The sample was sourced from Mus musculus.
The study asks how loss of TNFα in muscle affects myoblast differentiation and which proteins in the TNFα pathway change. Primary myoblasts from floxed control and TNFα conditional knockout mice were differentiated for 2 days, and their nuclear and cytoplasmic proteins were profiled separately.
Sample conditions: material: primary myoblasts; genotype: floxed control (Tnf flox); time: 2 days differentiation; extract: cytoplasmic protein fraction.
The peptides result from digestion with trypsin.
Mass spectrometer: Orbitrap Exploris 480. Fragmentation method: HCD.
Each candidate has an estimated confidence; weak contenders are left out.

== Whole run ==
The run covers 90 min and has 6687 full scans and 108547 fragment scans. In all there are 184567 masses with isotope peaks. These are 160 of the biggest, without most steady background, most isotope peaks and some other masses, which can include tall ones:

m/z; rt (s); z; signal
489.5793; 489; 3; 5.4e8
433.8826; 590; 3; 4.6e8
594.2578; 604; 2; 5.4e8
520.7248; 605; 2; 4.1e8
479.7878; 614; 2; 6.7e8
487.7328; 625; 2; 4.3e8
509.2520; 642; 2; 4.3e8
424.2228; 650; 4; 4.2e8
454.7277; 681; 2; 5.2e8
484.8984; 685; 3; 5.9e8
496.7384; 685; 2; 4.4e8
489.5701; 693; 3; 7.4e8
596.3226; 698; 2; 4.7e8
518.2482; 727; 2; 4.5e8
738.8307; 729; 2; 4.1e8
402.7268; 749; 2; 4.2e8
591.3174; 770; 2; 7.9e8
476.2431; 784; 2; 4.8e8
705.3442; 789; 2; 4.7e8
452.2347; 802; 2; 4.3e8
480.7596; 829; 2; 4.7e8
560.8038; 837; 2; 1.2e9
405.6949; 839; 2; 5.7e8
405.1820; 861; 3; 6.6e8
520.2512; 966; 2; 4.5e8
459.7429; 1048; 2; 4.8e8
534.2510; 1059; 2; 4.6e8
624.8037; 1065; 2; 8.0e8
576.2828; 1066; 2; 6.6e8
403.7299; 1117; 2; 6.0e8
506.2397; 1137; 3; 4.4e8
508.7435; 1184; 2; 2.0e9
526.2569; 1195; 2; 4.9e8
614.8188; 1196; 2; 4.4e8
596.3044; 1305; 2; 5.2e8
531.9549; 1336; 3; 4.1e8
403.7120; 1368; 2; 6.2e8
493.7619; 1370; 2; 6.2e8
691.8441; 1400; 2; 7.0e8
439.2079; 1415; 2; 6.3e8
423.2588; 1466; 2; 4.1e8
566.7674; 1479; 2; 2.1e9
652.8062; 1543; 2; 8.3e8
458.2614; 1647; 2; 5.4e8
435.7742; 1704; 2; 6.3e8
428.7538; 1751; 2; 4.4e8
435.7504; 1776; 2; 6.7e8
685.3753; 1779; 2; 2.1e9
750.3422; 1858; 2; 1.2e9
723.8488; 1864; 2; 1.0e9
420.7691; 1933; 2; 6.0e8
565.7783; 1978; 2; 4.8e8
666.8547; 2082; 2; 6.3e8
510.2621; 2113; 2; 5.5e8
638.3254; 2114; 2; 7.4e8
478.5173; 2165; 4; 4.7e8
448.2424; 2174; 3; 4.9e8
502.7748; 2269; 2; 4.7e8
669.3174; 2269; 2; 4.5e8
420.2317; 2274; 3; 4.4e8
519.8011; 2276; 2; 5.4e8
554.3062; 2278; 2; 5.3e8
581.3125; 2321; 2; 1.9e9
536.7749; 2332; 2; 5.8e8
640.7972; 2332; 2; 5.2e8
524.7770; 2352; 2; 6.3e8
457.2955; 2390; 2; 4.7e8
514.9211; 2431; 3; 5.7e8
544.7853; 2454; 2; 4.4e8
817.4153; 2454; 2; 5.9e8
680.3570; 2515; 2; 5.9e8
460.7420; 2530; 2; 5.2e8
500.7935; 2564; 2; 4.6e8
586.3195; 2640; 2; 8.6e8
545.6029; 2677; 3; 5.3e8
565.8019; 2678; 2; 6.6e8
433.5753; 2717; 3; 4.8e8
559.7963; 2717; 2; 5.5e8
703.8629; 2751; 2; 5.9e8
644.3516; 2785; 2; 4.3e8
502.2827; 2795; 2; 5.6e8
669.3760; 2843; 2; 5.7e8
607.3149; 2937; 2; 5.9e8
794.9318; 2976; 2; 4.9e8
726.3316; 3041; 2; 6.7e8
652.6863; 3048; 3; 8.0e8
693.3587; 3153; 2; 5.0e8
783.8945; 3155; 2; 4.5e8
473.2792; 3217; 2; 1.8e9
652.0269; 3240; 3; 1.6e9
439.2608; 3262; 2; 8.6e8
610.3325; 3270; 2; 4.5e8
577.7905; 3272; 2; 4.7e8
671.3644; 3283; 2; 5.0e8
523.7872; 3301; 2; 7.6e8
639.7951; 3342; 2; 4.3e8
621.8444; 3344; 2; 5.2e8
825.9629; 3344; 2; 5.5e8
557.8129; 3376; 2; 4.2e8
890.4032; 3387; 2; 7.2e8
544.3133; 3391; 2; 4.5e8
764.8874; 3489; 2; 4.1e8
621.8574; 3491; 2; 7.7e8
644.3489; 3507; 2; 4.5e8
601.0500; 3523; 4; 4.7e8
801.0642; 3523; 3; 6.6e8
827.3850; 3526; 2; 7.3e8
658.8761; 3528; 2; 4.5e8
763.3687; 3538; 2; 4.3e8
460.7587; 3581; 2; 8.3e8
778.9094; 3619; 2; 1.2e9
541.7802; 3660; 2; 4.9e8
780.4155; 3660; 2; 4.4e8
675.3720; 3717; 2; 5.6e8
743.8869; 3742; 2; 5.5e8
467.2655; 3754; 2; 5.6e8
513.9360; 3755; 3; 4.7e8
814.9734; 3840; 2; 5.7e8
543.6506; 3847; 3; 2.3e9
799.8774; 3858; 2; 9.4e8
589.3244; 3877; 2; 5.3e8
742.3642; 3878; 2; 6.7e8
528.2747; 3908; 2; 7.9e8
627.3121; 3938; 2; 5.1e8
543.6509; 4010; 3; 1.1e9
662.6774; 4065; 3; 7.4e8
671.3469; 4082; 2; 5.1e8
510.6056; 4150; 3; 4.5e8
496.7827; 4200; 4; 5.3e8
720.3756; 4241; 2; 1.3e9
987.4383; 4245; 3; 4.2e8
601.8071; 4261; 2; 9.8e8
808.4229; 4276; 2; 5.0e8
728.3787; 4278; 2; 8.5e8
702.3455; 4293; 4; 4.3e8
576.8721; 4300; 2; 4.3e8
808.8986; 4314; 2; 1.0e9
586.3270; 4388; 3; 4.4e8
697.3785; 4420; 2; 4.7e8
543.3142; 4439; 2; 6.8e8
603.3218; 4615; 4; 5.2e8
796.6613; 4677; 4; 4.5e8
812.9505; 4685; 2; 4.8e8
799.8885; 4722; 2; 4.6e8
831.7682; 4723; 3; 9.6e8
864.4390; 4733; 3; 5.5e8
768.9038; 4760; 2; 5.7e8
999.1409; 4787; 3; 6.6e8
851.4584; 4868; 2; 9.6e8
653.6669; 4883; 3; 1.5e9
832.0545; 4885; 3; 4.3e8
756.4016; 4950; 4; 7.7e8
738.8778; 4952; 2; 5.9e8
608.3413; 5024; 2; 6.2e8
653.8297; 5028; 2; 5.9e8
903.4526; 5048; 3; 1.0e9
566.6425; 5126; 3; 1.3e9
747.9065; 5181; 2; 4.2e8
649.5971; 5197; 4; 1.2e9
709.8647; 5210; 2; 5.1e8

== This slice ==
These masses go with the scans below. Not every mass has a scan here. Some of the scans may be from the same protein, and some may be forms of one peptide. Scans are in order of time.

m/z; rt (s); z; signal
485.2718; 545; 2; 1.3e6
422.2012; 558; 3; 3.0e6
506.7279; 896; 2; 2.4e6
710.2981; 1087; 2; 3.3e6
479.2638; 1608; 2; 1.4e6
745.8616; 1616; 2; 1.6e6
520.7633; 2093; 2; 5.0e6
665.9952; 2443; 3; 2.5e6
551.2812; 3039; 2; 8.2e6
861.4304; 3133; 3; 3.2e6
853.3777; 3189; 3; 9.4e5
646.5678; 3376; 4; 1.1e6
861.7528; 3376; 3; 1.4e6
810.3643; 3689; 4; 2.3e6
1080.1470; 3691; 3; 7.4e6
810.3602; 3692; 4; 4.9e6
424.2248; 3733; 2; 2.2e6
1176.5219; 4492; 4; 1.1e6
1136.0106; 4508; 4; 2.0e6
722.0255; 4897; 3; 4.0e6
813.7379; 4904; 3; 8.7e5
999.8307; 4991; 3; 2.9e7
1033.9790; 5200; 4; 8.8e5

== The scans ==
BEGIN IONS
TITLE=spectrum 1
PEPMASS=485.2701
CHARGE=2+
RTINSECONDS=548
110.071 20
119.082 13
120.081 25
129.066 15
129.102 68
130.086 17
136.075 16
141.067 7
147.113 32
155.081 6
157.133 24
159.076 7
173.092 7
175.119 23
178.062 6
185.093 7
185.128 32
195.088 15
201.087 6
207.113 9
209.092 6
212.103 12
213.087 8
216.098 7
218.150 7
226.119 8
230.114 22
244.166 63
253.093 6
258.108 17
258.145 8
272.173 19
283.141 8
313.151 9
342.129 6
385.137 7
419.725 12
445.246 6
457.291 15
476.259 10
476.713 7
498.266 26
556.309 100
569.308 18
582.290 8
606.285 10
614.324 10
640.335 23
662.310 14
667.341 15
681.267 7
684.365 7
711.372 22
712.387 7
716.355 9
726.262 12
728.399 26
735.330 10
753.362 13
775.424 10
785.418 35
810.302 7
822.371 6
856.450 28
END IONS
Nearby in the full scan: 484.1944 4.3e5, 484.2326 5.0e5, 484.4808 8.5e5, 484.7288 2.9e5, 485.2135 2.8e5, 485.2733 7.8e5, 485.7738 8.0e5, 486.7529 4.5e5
Candidate peptides:
1. IATQPTNPK: 90%
From: Mitogen-activated protein kinase kinase kinase 2 (Map3k2, Q61083)
Annotation:
129.102  y1-H2O
130.086  y1-NH3
147.113  y1
157.133  a2
185.128  b2
244.166  y2
313.151  PTN internal
419.725  y8-H2O++
556.309  y5
667.341  y6-NH3
684.365  y6
785.418  y7
856.450  y8

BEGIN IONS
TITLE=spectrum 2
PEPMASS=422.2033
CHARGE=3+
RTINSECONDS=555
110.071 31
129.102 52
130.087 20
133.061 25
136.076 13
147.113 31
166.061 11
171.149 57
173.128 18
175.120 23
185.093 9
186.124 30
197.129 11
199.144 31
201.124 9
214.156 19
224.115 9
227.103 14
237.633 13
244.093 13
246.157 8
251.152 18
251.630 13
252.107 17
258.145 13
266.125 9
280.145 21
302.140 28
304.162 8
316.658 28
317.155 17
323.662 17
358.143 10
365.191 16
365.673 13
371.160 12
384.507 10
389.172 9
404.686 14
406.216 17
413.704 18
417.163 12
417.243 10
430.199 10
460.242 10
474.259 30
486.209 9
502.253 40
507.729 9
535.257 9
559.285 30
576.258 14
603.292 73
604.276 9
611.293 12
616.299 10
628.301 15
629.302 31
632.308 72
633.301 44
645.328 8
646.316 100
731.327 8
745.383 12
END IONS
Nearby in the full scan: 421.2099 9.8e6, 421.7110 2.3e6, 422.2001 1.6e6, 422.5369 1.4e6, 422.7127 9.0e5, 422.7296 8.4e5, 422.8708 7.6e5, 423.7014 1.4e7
Candidate peptides:
1. IHNHMPEMQK: 99%
From: Mitochondrial inner membrane protein OXA1L (Oxa1l, Q8BGA9)
Annotation:
110.071  H immonium
129.102  y1-H2O
130.087  y1-NH3
147.113  y1
251.152  b2
251.630  b4++
258.145  y2-NH3
316.658  y5++
317.155  b5++
358.143  MPE internal
365.191  b3
365.673  b6++
384.507  y9+++
389.172  HNH internal
406.216  y3
430.199  b7++
474.259  a4
502.253  b4
507.729  y8++
535.257  y4
576.258  y9++
632.308  y5
633.301  b5

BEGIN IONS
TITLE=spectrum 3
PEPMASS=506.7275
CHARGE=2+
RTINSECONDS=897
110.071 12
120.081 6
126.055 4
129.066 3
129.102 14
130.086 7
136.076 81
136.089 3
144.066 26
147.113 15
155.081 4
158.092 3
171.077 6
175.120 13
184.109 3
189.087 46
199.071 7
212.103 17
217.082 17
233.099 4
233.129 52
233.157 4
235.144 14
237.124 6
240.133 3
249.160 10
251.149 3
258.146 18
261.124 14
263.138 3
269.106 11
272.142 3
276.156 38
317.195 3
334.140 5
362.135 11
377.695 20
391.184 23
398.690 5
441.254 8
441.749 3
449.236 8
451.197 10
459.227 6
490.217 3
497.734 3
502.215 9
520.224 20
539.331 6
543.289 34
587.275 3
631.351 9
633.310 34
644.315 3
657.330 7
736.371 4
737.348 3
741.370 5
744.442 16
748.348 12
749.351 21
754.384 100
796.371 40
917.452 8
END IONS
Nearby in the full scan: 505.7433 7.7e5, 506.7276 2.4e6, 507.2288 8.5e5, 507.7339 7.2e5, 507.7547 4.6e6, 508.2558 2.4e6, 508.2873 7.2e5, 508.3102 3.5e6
Candidate peptides:
1. DTYLEN[Deamidated]EK: 99%
From: Dolichyl-diphosphooligosaccharide--protein glycosyltransferase subunit 1 (Rpn1, Q91YQ5)
Annotation:
129.102  y1-H2O
130.086  y1-NH3
136.076  Y immonium
147.113  y1
189.087  a2
199.071  b2-H2O
217.082  b2
258.146  y2-H2O
276.156  y2
362.135  b3-H2O
391.184  y3
398.690  y6++
502.215  y4-H2O
520.224  y4
633.310  y5
796.371  y6

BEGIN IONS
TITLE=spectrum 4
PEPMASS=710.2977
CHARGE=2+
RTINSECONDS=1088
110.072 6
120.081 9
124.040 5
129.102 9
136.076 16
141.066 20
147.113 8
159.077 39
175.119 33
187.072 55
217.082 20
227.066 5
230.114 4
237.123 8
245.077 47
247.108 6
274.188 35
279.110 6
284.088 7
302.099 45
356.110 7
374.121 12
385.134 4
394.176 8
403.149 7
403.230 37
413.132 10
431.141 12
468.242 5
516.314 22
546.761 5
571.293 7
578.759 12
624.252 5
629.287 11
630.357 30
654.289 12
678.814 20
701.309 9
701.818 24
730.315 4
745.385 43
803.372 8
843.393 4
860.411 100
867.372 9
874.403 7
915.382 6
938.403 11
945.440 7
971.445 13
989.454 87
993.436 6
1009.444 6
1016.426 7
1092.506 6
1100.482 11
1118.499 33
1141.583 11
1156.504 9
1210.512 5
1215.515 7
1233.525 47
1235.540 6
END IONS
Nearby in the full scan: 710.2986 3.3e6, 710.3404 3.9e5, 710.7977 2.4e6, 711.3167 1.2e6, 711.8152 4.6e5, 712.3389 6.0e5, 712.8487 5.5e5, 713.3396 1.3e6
Candidate peptides:
1. GEDEEDN[Deamidated]NLEVR: 95%
From: Dolichyl-diphosphooligosaccharide--protein glycosyltransferase subunit 1 (Rpn1, Q91YQ5)
Annotation:
159.077  a2
175.119  y1
187.072  b2
217.082  ED-CO internal
227.066  ED-H2O internal
245.077  ED internal
274.188  y2
284.088  b3-H2O
302.099  b3
356.110  EDE-H2O internal
374.121  EDE internal
403.149  a4
403.230  y3
413.132  b4-H2O
431.141  b4
516.314  y4
630.357  y5
745.385  y6
843.393  y7-NH3
860.411  y7
971.445  y8-H2O
989.454  y8
1100.482  y9-H2O
1118.499  y9
1215.515  y10-H2O
1233.525  y10

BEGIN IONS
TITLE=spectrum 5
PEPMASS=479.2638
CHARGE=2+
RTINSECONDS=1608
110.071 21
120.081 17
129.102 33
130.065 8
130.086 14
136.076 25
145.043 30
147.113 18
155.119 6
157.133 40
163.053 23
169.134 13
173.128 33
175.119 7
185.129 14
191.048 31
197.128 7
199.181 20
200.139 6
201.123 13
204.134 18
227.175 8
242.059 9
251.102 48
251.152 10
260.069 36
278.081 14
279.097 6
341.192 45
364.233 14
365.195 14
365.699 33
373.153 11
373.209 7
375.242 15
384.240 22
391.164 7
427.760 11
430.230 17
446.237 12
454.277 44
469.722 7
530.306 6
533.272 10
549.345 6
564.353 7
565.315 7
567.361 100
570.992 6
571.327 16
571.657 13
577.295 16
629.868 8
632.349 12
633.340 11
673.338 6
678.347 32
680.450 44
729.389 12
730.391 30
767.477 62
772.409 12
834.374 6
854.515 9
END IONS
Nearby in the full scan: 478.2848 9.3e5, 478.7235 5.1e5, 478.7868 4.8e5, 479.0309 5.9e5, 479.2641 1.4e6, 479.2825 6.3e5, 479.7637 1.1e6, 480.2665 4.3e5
Candidate peptides:
1. CSSILLHGK: 99%
From: Sodium/potassium-transporting ATPase subunit alpha-1 (Atp1a1, Q8VDN2)
Annotation:
110.071  H immonium
129.102  y1-H2O
130.086  y1-NH3
147.113  y1
163.053  a2
173.128  SI-CO internal
191.048  b2
199.181  IL-CO internal
201.123  SI internal
204.134  y2
227.175  IL internal
251.152  LH internal
260.069  b3-H2O
278.081  b3
341.192  y3
364.233  LLH internal
373.153  b4-H2O
384.240  y7++
391.164  b4
427.760  y8++
454.277  y4
567.361  y5
680.450  y6
767.477  y7
854.515  y8

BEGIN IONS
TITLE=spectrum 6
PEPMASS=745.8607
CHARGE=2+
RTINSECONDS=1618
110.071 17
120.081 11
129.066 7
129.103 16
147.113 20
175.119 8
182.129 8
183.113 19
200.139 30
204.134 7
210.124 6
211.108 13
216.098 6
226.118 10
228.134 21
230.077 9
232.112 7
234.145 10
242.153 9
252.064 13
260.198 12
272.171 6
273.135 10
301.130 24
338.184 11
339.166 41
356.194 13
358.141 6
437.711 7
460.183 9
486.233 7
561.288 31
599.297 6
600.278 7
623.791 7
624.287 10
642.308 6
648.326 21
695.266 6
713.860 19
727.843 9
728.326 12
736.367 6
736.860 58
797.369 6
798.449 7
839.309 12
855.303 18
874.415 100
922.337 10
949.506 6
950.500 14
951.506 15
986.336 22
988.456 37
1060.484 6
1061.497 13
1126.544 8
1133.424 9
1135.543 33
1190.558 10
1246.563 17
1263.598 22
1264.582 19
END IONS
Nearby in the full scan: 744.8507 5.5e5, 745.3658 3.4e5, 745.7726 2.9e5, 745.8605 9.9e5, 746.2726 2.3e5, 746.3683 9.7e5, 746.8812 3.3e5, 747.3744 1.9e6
Candidate peptides:
1. QVQFNPESPETSK: 99%
From: Mitogen-activated protein kinase kinase kinase 2 (Map3k2, Q61083)
Annotation:
120.081  F immonium
129.103  y1-H2O
147.113  y1
200.139  a2
210.124  b2-H2O
211.108  b2-NH3
228.134  b2
234.145  y2
338.184  b3-H2O
339.166  b3-NH3
356.194  b3
437.711  y8++
486.233  b4-NH3
561.288  y5
599.297  b5-H2O
600.278  b5-NH3
623.791  y11-NH3++
648.326  y6
736.860  precursor-H2O++
874.415  y8
988.456  y9
1246.563  y11-NH3
1263.598  y11

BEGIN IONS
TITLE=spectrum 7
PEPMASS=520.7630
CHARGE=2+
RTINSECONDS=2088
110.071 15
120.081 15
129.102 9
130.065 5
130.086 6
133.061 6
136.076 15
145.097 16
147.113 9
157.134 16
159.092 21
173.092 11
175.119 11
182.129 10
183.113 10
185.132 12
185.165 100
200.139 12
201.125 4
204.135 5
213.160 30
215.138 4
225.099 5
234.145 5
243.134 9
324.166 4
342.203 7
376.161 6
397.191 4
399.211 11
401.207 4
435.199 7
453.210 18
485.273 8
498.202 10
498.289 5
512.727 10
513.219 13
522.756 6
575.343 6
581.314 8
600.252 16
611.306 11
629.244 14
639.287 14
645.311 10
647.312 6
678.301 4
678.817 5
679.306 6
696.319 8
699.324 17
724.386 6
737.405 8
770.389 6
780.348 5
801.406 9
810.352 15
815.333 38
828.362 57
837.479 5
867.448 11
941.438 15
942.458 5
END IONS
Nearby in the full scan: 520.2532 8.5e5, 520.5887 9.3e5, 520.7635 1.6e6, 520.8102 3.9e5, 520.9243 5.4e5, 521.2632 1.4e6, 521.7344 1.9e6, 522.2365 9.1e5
Candidate peptides:
1. VIEVSHWGN: 99%
From: Dolichyl-diphosphooligosaccharide--protein glycosyltransferase subunit 1 (Rpn1, Q91YQ5)
Annotation:
110.071  H immonium
133.061  y1
159.092  W immonium
185.165  a2
213.160  b2
215.138  IE-CO internal
225.099  SH internal
243.134  IE internal
324.166  VSH internal
342.203  b3
376.161  y3
453.210  EVSH internal
513.219  y4
600.252  y5
699.324  y6
810.352  y7-H2O
828.362  y7
941.438  y8

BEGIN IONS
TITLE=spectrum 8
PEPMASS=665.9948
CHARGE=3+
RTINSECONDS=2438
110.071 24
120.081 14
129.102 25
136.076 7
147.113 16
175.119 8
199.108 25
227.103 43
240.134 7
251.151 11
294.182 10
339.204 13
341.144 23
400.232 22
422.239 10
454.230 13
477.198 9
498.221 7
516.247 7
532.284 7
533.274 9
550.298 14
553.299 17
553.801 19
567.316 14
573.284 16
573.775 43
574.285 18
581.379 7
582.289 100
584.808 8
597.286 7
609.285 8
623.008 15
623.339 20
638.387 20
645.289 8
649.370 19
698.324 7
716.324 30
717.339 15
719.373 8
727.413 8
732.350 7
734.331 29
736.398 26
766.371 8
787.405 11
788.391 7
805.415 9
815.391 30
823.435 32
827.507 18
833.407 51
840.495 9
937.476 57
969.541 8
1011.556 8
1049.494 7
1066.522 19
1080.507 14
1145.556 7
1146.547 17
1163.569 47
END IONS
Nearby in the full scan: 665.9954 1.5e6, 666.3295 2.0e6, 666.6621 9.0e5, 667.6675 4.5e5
Candidate peptides:
1. EKEEFAVPENSSVQQFK: 99%
From: Ubiquilin-1 (Ubqln1, Q8R317)
Annotation:
120.081  F immonium
129.102  y1-H2O
147.113  y1
199.108  PE-CO internal
227.103  PE internal
240.134  b2-H2O
294.182  y2
341.144  PEN internal
422.239  y3
477.198  EEFA internal
498.221  b4-H2O
533.274  y4-NH3
550.298  y4
573.284  y10-H2O++
573.775  y10-NH3++
582.289  y10++
645.289  b5-H2O
649.370  y5
716.324  b6-H2O
719.373  y6-NH3
734.331  b6
736.398  y6
805.415  y7-H2O
815.391  b7-H2O
823.435  y7
833.407  b7
937.476  y8
1049.494  y9-NH3
1066.522  y9
1145.556  y10-H2O
1146.547  y10-NH3
1163.569  y10

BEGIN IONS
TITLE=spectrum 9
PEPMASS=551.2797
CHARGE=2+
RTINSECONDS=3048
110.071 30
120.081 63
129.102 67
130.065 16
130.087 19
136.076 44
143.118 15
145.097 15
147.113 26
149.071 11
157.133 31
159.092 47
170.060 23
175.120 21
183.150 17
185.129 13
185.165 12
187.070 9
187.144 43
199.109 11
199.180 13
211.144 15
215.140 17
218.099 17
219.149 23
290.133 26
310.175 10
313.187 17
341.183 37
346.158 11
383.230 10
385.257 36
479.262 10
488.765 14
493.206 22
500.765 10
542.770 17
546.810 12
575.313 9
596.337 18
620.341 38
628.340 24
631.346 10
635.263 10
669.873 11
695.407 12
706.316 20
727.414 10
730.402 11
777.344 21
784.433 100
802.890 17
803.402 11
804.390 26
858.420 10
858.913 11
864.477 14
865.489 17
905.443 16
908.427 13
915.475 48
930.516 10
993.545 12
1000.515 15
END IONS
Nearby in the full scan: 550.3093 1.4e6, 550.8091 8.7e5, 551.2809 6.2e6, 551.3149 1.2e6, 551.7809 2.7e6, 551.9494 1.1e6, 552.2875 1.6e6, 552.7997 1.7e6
Candidate peptides:
1. WMGVQDPIR: 99%
From: Ceramide synthase 4 (Cers4, Q9D6J1)
Annotation:
159.092  W immonium
175.120  y1
290.133  a2
385.257  y3
542.770  precursor-NH3++
628.340  y5
727.414  y6
784.433  y7
915.475  y8

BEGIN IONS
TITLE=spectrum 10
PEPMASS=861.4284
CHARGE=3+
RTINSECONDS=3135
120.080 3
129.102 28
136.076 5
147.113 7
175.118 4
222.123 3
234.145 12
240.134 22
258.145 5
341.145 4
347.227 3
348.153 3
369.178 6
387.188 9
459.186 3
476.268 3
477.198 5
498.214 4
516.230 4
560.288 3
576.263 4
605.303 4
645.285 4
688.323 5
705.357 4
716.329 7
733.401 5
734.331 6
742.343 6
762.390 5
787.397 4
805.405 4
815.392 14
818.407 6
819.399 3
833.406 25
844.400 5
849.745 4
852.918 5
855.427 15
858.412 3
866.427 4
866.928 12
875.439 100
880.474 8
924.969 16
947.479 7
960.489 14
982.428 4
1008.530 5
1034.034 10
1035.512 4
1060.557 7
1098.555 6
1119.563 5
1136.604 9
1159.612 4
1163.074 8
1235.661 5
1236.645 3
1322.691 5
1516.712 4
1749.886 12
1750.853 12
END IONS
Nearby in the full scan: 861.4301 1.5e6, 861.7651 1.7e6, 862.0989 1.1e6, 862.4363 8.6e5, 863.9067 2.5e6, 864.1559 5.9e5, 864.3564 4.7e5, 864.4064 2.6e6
Against scan 8, this peptide measures about 586.30 Da heavier. Shared peaks include scan 8's b6, b7 and y1. Moved by the same mass: scan 8's y2 to 880.474 (y7 here), y3 to 1008.530 (y8 here), y4 to 1136.604 (y9 here), y5 to 1235.661 (y10 here), y6 to 1322.691 (y11 here).
Candidate peptides:
1. EKEEFAVPENSSVQQFKEEISK: 99%
From: Ubiquilin-1 (Ubqln1, Q8R317)
Annotation:
120.080  F immonium
129.102  y1-H2O
147.113  y1
234.145  y2
240.134  b2-H2O
258.145  b2
341.145  PEN internal
347.227  y3
348.153  EFA internal
369.178  b3-H2O
387.188  b3
476.268  y4
477.198  EEFA internal
498.214  b4-H2O
516.230  b4
560.288  y9-NH3++
605.303  y5
645.285  b5-H2O
705.357  y12++
716.329  b6-H2O
733.401  y6
734.331  b6
762.390  y13++
805.405  a7
815.392  b7-H2O
818.407  y14-NH3++
833.406  b7
855.427  precursor-H2O+++
866.427  y15-H2O++
866.928  y15-NH3++
875.439  y15++
880.474  y7
924.969  y16++
960.489  y17++
1008.530  y8
1034.034  y18++
1098.555  y19++
1119.563  y9-NH3
1136.604  y9
1163.074  y20++
1235.661  y10
1322.691  y11
1749.886  y15

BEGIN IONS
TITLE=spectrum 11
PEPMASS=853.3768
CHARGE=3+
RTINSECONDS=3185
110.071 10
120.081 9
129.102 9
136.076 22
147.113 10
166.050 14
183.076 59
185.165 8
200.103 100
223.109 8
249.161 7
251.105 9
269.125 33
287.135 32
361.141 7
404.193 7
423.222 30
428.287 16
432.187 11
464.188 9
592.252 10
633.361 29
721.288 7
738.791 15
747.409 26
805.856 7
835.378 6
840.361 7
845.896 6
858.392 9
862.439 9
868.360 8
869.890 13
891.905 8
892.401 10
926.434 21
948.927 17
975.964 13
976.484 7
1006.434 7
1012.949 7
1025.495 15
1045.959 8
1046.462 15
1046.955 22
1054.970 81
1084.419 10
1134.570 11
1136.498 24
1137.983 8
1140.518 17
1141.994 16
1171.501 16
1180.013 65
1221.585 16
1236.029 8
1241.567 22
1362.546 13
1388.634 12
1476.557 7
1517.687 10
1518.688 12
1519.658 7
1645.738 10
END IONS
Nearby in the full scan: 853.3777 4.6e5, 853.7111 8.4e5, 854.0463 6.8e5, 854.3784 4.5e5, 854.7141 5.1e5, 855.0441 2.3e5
Candidate peptides:
1. AQSYPDNHQEFTDYDNPIFEK: 99%
From: Mitogen-activated protein kinase kinase kinase 2 (Map3k2, Q61083)
Annotation:
110.071  H immonium
120.081  F immonium
129.102  y1-H2O
136.076  Y immonium
147.113  y1
183.076  b2-NH3
200.103  b2
223.109  SY-CO internal
251.105  SY internal
269.125  b3-H2O
287.135  b3
423.222  y3
432.187  b4-H2O
464.188  PDNH internal
592.252  PDNHQ internal
633.361  y5
721.288  PDNHQE internal
747.409  y6
862.439  y7
891.905  y14++
892.401  y14++ 13C
948.927  y15++
1006.434  y16++
1025.495  y8
1045.959  y17-H2O++
1046.462  y17-NH3++
1046.955  y17-NH3++ 13C
1054.970  y17++
1136.498  y18++
1140.518  y9
1141.994  b19++
1171.501  y19-NH3++
1180.013  y19++
1241.567  y10
1388.634  y11
1517.687  y12
1518.688  y12 13C
1645.738  y13

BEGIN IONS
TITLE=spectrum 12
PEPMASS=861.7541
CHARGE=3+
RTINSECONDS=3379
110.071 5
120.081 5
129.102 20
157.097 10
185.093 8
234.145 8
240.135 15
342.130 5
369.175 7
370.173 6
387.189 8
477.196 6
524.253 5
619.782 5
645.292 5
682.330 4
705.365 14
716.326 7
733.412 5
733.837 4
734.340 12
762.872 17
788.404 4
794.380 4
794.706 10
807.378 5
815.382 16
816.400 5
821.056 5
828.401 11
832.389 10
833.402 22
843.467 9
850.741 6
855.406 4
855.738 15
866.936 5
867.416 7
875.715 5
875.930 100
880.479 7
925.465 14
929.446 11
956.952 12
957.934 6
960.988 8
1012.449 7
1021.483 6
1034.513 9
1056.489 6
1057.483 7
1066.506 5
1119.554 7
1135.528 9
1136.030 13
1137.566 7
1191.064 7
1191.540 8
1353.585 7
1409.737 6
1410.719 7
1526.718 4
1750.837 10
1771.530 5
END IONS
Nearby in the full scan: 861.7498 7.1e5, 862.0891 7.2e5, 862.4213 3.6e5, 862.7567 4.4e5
Relative to scan 10, this peptide measures about 0.98 Da heavier. Shared peaks include scan 10's b3, b6, b7, y2, y6, y7 and y12++. Shifted by that mass, divided by the ion's charge: that scan's y13++ to 762.872, y15 to 1750.837, y15++ to 875.930, y16++ to 925.465, y17++ to 960.988.
Candidate peptides:
1. EKEEFAVPEN[Deamidated]SSVQQFKEEISK: 85%
From: Ubiquilin-1 (Ubqln1, Q8R317)
Annotation:
120.081  F immonium
129.102  y1-H2O
185.093  b3-H2O++
234.145  y2
240.135  b2-H2O
342.130  PEN[Deamidated] internal
369.175  b3-H2O
387.189  b3
477.196  EEFA internal
645.292  b5-H2O
705.365  y12++
716.326  b6-H2O
733.412  y6
734.340  b6
762.872  y13++
815.382  b7-H2O
833.402  b7
855.738  precursor-H2O+++
866.936  y15-H2O++
867.416  y15-NH3++
875.930  y15++
880.479  y7
925.465  y16++
960.988  y17++
1034.513  y18++
1119.554  y9-NH3
1409.737  y12
1750.837  y15

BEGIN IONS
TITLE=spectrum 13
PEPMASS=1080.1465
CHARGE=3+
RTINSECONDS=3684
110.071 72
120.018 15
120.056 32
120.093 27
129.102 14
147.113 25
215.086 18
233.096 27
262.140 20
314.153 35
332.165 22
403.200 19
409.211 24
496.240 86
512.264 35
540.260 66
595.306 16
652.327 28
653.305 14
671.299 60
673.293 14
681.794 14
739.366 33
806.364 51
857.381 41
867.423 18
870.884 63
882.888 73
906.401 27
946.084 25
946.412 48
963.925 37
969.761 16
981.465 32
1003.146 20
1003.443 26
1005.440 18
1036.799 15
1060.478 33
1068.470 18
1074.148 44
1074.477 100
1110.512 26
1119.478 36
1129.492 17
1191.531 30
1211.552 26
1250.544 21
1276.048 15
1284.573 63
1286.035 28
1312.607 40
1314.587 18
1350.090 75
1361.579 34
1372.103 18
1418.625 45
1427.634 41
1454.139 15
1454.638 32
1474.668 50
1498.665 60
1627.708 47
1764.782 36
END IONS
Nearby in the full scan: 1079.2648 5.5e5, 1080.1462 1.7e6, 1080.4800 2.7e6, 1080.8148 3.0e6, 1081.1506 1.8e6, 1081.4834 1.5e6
Candidate peptides:
1. MTVAHMWFDNQIHEADTTENQSGVSFDK: 99%
From: Sodium/potassium-transporting ATPase subunit alpha-1 (Atp1a1, Q8VDN2)
Annotation:
110.071  H immonium
129.102  y1-H2O
147.113  y1
215.086  b2-H2O
233.096  b2
262.140  y2
314.153  b3-H2O
332.165  b3
403.200  b4
409.211  y3
496.240  y4
512.264  a5
540.260  b5
595.306  y5
652.327  y6
671.299  b6
739.366  y7
806.364  b13++
857.381  b7
867.423  y8
870.884  b14++
882.888  y16++
906.401  b15++
963.925  b16++
969.761  y25+++
981.465  y9
1005.440  b17-H2O++
1060.478  y19++
1074.148  precursor-H2O+++
1074.477  precursor-NH3+++
1110.512  y10
1119.478  b9
1129.492  b19++
1191.531  y21++
1211.552  y11
1250.544  b21++
1276.048  y22-NH3++
1284.573  y22++
1312.607  y12
1350.090  y23++
1361.579  b11
1372.103  b24++
1418.625  y24++
1427.634  y13
1454.139  y25++
1454.638  y25++ 13C
1474.668  b12
1498.665  y14
1627.708  y15
1764.782  y16

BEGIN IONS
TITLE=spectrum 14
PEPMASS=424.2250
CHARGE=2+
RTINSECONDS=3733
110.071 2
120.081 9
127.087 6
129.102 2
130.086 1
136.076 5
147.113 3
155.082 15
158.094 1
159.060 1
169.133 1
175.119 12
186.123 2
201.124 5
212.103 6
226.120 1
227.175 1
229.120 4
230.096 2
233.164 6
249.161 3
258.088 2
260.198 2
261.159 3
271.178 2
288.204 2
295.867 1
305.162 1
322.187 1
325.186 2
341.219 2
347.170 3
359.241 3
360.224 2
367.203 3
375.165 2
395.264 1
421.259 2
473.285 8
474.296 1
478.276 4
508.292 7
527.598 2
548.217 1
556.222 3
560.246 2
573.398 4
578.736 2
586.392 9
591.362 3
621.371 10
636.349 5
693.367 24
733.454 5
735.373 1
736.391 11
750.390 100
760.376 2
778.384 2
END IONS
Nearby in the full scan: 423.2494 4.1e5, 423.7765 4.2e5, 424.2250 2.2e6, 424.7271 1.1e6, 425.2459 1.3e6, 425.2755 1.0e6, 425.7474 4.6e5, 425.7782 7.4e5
Candidate peptides:
1. PGGYNALR: 99%
From: Ubiquilin-1 (Ubqln1, Q8R317) (or a close relative)
Annotation:
127.087  a2
136.076  Y immonium
155.082  b2
158.094  y1-NH3
175.119  y1
212.103  b3
271.178  y2-NH3
288.204  y2
347.170  a4
359.241  y3
375.165  b4
473.285  y4
560.246  b6
636.349  y5
693.367  y6
750.390  y7

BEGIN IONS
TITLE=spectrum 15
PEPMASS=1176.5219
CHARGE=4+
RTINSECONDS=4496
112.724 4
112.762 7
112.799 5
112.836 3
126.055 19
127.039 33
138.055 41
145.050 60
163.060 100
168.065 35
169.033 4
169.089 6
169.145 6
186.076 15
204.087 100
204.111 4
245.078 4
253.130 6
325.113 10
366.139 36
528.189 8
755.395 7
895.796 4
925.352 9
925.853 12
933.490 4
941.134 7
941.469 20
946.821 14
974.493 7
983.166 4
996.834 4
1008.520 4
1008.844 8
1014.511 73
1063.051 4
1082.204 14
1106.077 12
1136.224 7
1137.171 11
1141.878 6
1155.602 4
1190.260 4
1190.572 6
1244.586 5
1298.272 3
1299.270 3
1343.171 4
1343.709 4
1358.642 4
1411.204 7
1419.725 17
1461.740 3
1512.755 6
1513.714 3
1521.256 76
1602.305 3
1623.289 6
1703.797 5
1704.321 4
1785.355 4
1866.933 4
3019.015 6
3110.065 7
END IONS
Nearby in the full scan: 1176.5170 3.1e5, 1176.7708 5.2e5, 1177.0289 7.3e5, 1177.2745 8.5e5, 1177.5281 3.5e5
Candidate peptides: no confident match

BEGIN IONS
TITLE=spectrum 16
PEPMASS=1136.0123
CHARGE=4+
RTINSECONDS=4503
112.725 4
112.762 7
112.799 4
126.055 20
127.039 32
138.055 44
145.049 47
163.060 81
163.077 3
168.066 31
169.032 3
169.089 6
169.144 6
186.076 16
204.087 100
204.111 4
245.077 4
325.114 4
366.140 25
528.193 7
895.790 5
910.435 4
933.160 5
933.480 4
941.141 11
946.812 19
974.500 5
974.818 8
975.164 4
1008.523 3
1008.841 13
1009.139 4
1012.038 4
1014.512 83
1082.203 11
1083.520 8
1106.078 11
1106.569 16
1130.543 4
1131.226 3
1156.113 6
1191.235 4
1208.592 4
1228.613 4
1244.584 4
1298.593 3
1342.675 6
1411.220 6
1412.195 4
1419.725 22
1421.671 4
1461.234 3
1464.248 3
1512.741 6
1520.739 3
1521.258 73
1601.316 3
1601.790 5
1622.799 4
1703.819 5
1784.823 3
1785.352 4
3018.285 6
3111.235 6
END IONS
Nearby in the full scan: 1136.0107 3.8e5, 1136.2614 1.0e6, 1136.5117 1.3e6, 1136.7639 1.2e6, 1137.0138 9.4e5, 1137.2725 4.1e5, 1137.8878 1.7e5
Candidate peptides: not identified

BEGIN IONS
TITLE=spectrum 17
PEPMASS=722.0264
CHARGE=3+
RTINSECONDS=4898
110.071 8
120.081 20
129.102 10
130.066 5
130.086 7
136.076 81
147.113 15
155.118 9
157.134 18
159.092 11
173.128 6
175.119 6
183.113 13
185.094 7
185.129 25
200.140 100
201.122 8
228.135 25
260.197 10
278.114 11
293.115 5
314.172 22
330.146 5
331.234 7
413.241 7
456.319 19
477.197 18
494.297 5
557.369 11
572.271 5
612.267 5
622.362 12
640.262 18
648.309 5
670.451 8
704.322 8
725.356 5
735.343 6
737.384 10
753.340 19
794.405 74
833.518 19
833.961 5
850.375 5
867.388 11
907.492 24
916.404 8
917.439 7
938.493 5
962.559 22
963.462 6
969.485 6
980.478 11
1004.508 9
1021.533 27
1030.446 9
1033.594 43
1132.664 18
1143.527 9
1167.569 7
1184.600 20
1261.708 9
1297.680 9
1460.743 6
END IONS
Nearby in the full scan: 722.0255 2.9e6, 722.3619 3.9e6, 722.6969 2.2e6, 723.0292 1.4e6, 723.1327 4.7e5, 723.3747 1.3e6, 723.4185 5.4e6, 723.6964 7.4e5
Candidate peptides:
1. NLPSYEYLYNLGDQYALK: 99%
From: Dolichyl-diphosphooligosaccharide--protein glycosyltransferase subunit 1 (Rpn1, Q91YQ5)
Annotation:
129.102  y1-H2O
130.086  y1-NH3
136.076  Y immonium
147.113  y1
157.134  AL-CO internal
185.129  AL internal
200.140  a2
228.135  b2
260.197  y2
278.114  YN internal
293.115  YE internal
331.234  y3
477.197  PSYE internal
494.297  y4
622.362  y5
640.262  PSYEY internal
704.322  b6
737.384  y6
794.405  y7
867.388  b7
907.492  y8
980.478  b8
1004.508  y9-NH3
1021.533  y9
1143.527  b9
1167.569  y10-NH3
1184.600  y10
1297.680  y11
1460.743  y12

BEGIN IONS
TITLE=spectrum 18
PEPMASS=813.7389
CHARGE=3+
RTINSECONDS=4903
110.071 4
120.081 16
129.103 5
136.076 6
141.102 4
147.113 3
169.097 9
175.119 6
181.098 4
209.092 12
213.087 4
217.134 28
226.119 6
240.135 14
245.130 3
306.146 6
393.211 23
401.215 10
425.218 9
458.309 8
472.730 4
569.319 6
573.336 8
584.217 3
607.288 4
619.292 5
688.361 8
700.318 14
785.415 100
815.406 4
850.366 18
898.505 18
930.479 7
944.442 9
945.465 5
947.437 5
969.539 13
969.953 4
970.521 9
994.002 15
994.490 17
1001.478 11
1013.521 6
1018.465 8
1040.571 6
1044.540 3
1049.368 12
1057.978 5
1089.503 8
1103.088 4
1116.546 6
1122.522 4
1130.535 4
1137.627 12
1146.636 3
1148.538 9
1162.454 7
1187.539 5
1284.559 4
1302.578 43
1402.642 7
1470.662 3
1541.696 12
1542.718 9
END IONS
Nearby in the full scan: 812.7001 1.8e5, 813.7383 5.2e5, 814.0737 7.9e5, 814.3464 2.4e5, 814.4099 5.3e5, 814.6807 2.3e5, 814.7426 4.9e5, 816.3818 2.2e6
Candidate peptides:
1. [Gln->pyro-Glu]-QPPFPGLSHGDADPAALPDDVALR: 99%
From: Acyl-coenzyme A diphosphatase NUDT19 (Nudt19, P11930)
Annotation:
110.071  H immonium
120.081  F immonium
141.102  PA-CO internal
169.097  PA internal
175.119  y1
181.098  a2
209.092  b2
213.087  DP internal
217.134  PF-CO internal
240.135  PAA internal
245.130  PF internal
306.146  b3
393.211  y7++
458.309  y4
472.730  b9++
569.319  y11++
573.336  y5
607.288  b6
688.361  y6
700.318  b14++
785.415  y7
898.505  y8
945.465  y19++
969.539  y9
994.002  y20++
1001.478  b10
1040.571  y10
1137.627  y11
1187.539  b12
1284.559  b13-H2O
1302.578  b13
1470.662  b15
1541.696  b16

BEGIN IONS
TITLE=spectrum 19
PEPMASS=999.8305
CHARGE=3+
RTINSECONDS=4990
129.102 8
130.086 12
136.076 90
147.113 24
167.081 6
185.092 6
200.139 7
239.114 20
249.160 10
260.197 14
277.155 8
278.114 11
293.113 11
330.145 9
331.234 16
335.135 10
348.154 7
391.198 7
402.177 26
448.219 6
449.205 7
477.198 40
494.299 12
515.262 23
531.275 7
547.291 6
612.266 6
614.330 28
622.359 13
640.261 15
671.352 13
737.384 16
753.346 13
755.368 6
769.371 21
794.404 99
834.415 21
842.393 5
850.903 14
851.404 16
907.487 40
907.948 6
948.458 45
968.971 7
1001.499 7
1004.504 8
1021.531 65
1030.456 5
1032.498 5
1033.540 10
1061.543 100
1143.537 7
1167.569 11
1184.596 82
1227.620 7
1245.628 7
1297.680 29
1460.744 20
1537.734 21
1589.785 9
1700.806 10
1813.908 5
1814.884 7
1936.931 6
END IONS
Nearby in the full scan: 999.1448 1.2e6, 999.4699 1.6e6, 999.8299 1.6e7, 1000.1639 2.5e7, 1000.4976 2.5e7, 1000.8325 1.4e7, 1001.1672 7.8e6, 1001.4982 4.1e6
Against scan 17, this peptide measures about 833.41 Da heavier. The peaks in common include that scan's y5, y6, y7, y8, y9, y10, y11 and y12. Shifted by that mass: that scan's b2 to 1061.543 (b9 here), b6 to 1537.734 (b13 here), b7 to 1700.806 (b14 here).
Candidate peptides:
1. THYIVGYNLPSYEYLYNLGDQYALK: 99%
From: Dolichyl-diphosphooligosaccharide--protein glycosyltransferase subunit 1 (Rpn1, Q91YQ5)
Annotation:
129.102  y1-H2O
130.086  y1-NH3
136.076  Y immonium
147.113  y1
167.081  PS-H2O internal
185.092  PS internal
239.114  b2
249.160  YI-CO internal
260.197  y2
277.155  YI internal
278.114  YN internal
293.113  YE internal
330.145  PSY-H2O internal
331.234  y3
335.135  GYN internal
348.154  PSY internal
391.198  YNL internal
402.177  b3
448.219  GYNL internal
477.198  PSYE internal
494.299  y4
515.262  b4
531.275  b9++
614.330  b5
622.359  y5
640.261  PSYEY internal
671.352  b6
737.384  y6
753.346  PSYEYL internal
769.371  b13++
794.404  y7
834.415  b7
842.393  b14-NH3++
850.903  b14++
851.404  b14++ 13C
907.487  y8
948.458  b8
968.971  y16++
1004.504  y9-NH3
1021.531  y9
1061.543  b9
1167.569  y10-NH3
1184.596  y10
1227.620  b11-H2O
1245.628  b11
1297.680  y11
1460.744  y12
1537.734  b13
1589.785  y13
1700.806  b14
1936.931  y16

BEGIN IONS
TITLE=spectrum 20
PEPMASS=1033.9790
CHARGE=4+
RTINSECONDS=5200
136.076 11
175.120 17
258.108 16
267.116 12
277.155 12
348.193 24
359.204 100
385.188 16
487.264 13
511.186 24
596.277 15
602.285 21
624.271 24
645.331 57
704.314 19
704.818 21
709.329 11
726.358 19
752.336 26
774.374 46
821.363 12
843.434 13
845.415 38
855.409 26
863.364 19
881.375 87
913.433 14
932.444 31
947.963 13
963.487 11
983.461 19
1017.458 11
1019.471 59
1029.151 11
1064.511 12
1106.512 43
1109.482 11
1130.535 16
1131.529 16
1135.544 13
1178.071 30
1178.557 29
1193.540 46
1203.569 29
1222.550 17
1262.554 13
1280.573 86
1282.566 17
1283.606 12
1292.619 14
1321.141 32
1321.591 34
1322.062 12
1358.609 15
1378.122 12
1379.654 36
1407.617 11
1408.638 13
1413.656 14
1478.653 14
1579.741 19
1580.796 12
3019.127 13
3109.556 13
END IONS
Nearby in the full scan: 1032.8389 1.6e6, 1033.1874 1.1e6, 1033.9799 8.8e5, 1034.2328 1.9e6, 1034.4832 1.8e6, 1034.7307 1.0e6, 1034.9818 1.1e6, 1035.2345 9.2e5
Candidate peptides:
1. MYTDIQEPMLNAAQEQFGGNPFASLVSSSSSAEGTQPSR: 99%
From: Ubiquilin-1 (Ubqln1, Q8R317)
Annotation:
136.076  Y immonium
175.120  y1
258.108  QE internal
267.116  a2
359.204  y3
487.264  y4
511.186  b4
596.277  a5
624.271  b5
645.331  y6
752.336  b6
774.374  y7
845.415  y8
863.364  b7-H2O
881.375  b7
932.444  y9
947.963  y19++
1019.471  y10
1106.512  y11
1109.482  b9
1135.544  y23++
1193.540  y12
1222.550  b10
1262.554  y13-H2O
1280.573  y13
1379.654  y14
1407.617  b12
1478.653  b13
1579.741  y16

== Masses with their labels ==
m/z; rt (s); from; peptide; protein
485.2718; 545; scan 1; IATQPTNPK; Map3k2
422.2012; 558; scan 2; IHNHMPEMQK; Oxa1l
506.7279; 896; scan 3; DTYLEN[Deamidated]EK; Rpn1
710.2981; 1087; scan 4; GEDEEDN[Deamidated]NLEVR; Rpn1
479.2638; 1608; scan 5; CSSILLHGK; Atp1a1
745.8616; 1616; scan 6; QVQFNPESPETSK; Map3k2
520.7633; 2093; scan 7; VIEVSHWGN; Rpn1
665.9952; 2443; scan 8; EKEEFAVPENSSVQQFK; Ubqln1
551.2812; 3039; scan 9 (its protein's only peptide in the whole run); WMGVQDPIR; Cers4 (rests on one peptide)
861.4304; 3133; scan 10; EKEEFAVPENSSVQQFKEEISK; Ubqln1
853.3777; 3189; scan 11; AQSYPDNHQEFTDYDNPIFEK; Map3k2
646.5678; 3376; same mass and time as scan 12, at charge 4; EKEEFAVPEN[Deamidated]SSVQQFKEEISK; Ubqln1
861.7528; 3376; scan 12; EKEEFAVPEN[Deamidated]SSVQQFKEEISK; Ubqln1
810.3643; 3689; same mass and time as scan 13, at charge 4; MTVAHMWFDNQIHEADTTENQSGVSFDK; Atp1a1
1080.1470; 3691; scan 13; MTVAHMWFDNQIHEADTTENQSGVSFDK; Atp1a1
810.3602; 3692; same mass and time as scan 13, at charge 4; MTVAHMWFDNQIHEADTTENQSGVSFDK; Atp1a1
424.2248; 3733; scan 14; PGGYNALR; Ubqln1 (or a close relative)
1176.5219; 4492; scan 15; unlabelled; -
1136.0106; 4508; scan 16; unlabelled; -
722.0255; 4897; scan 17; NLPSYEYLYNLGDQYALK; Rpn1
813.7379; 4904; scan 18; [Gln->pyro-Glu]-QPPFPGLSHGDADPAALPDDVALR; Nudt19
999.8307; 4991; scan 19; THYIVGYNLPSYEYLYNLGDQYALK; Rpn1
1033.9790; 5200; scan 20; MYTDIQEPMLNAAQEQFGGNPFASLVSSSSSAEGTQPSR; Ubqln1

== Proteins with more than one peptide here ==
- Scans 1, 6 and 11: 3 peptides of Mitogen-activated protein kinase kinase kinase 2 (Map3k2, Q61083). These scans cover residues 237-257, 386-398 and 573-581 of its 619 residues.
- Scans 3, 4, 7, 17 and 19: 5 peptides of Dolichyl-diphosphooligosaccharide--protein glycosyltransferase subunit 1 (Rpn1, Q91YQ5). These scans cover residues 91-102, 234-242, 329-353 and 581-588 of its 608 residues.
- Scans 5 and 13: 2 peptides of Sodium/potassium-transporting ATPase subunit alpha-1 (Atp1a1, Q8VDN2). These scans cover residues 386-413 and 518-526 of its 1023 residues.
- Scans 8, 10, 12, 14 and 20: 4 peptides of Ubiquilin-1 (Ubqln1, Q8R317). These scans cover residues 37-58, 257-264 and 266-304 of its 582 residues. 1 of the peptides could also come from a close relative.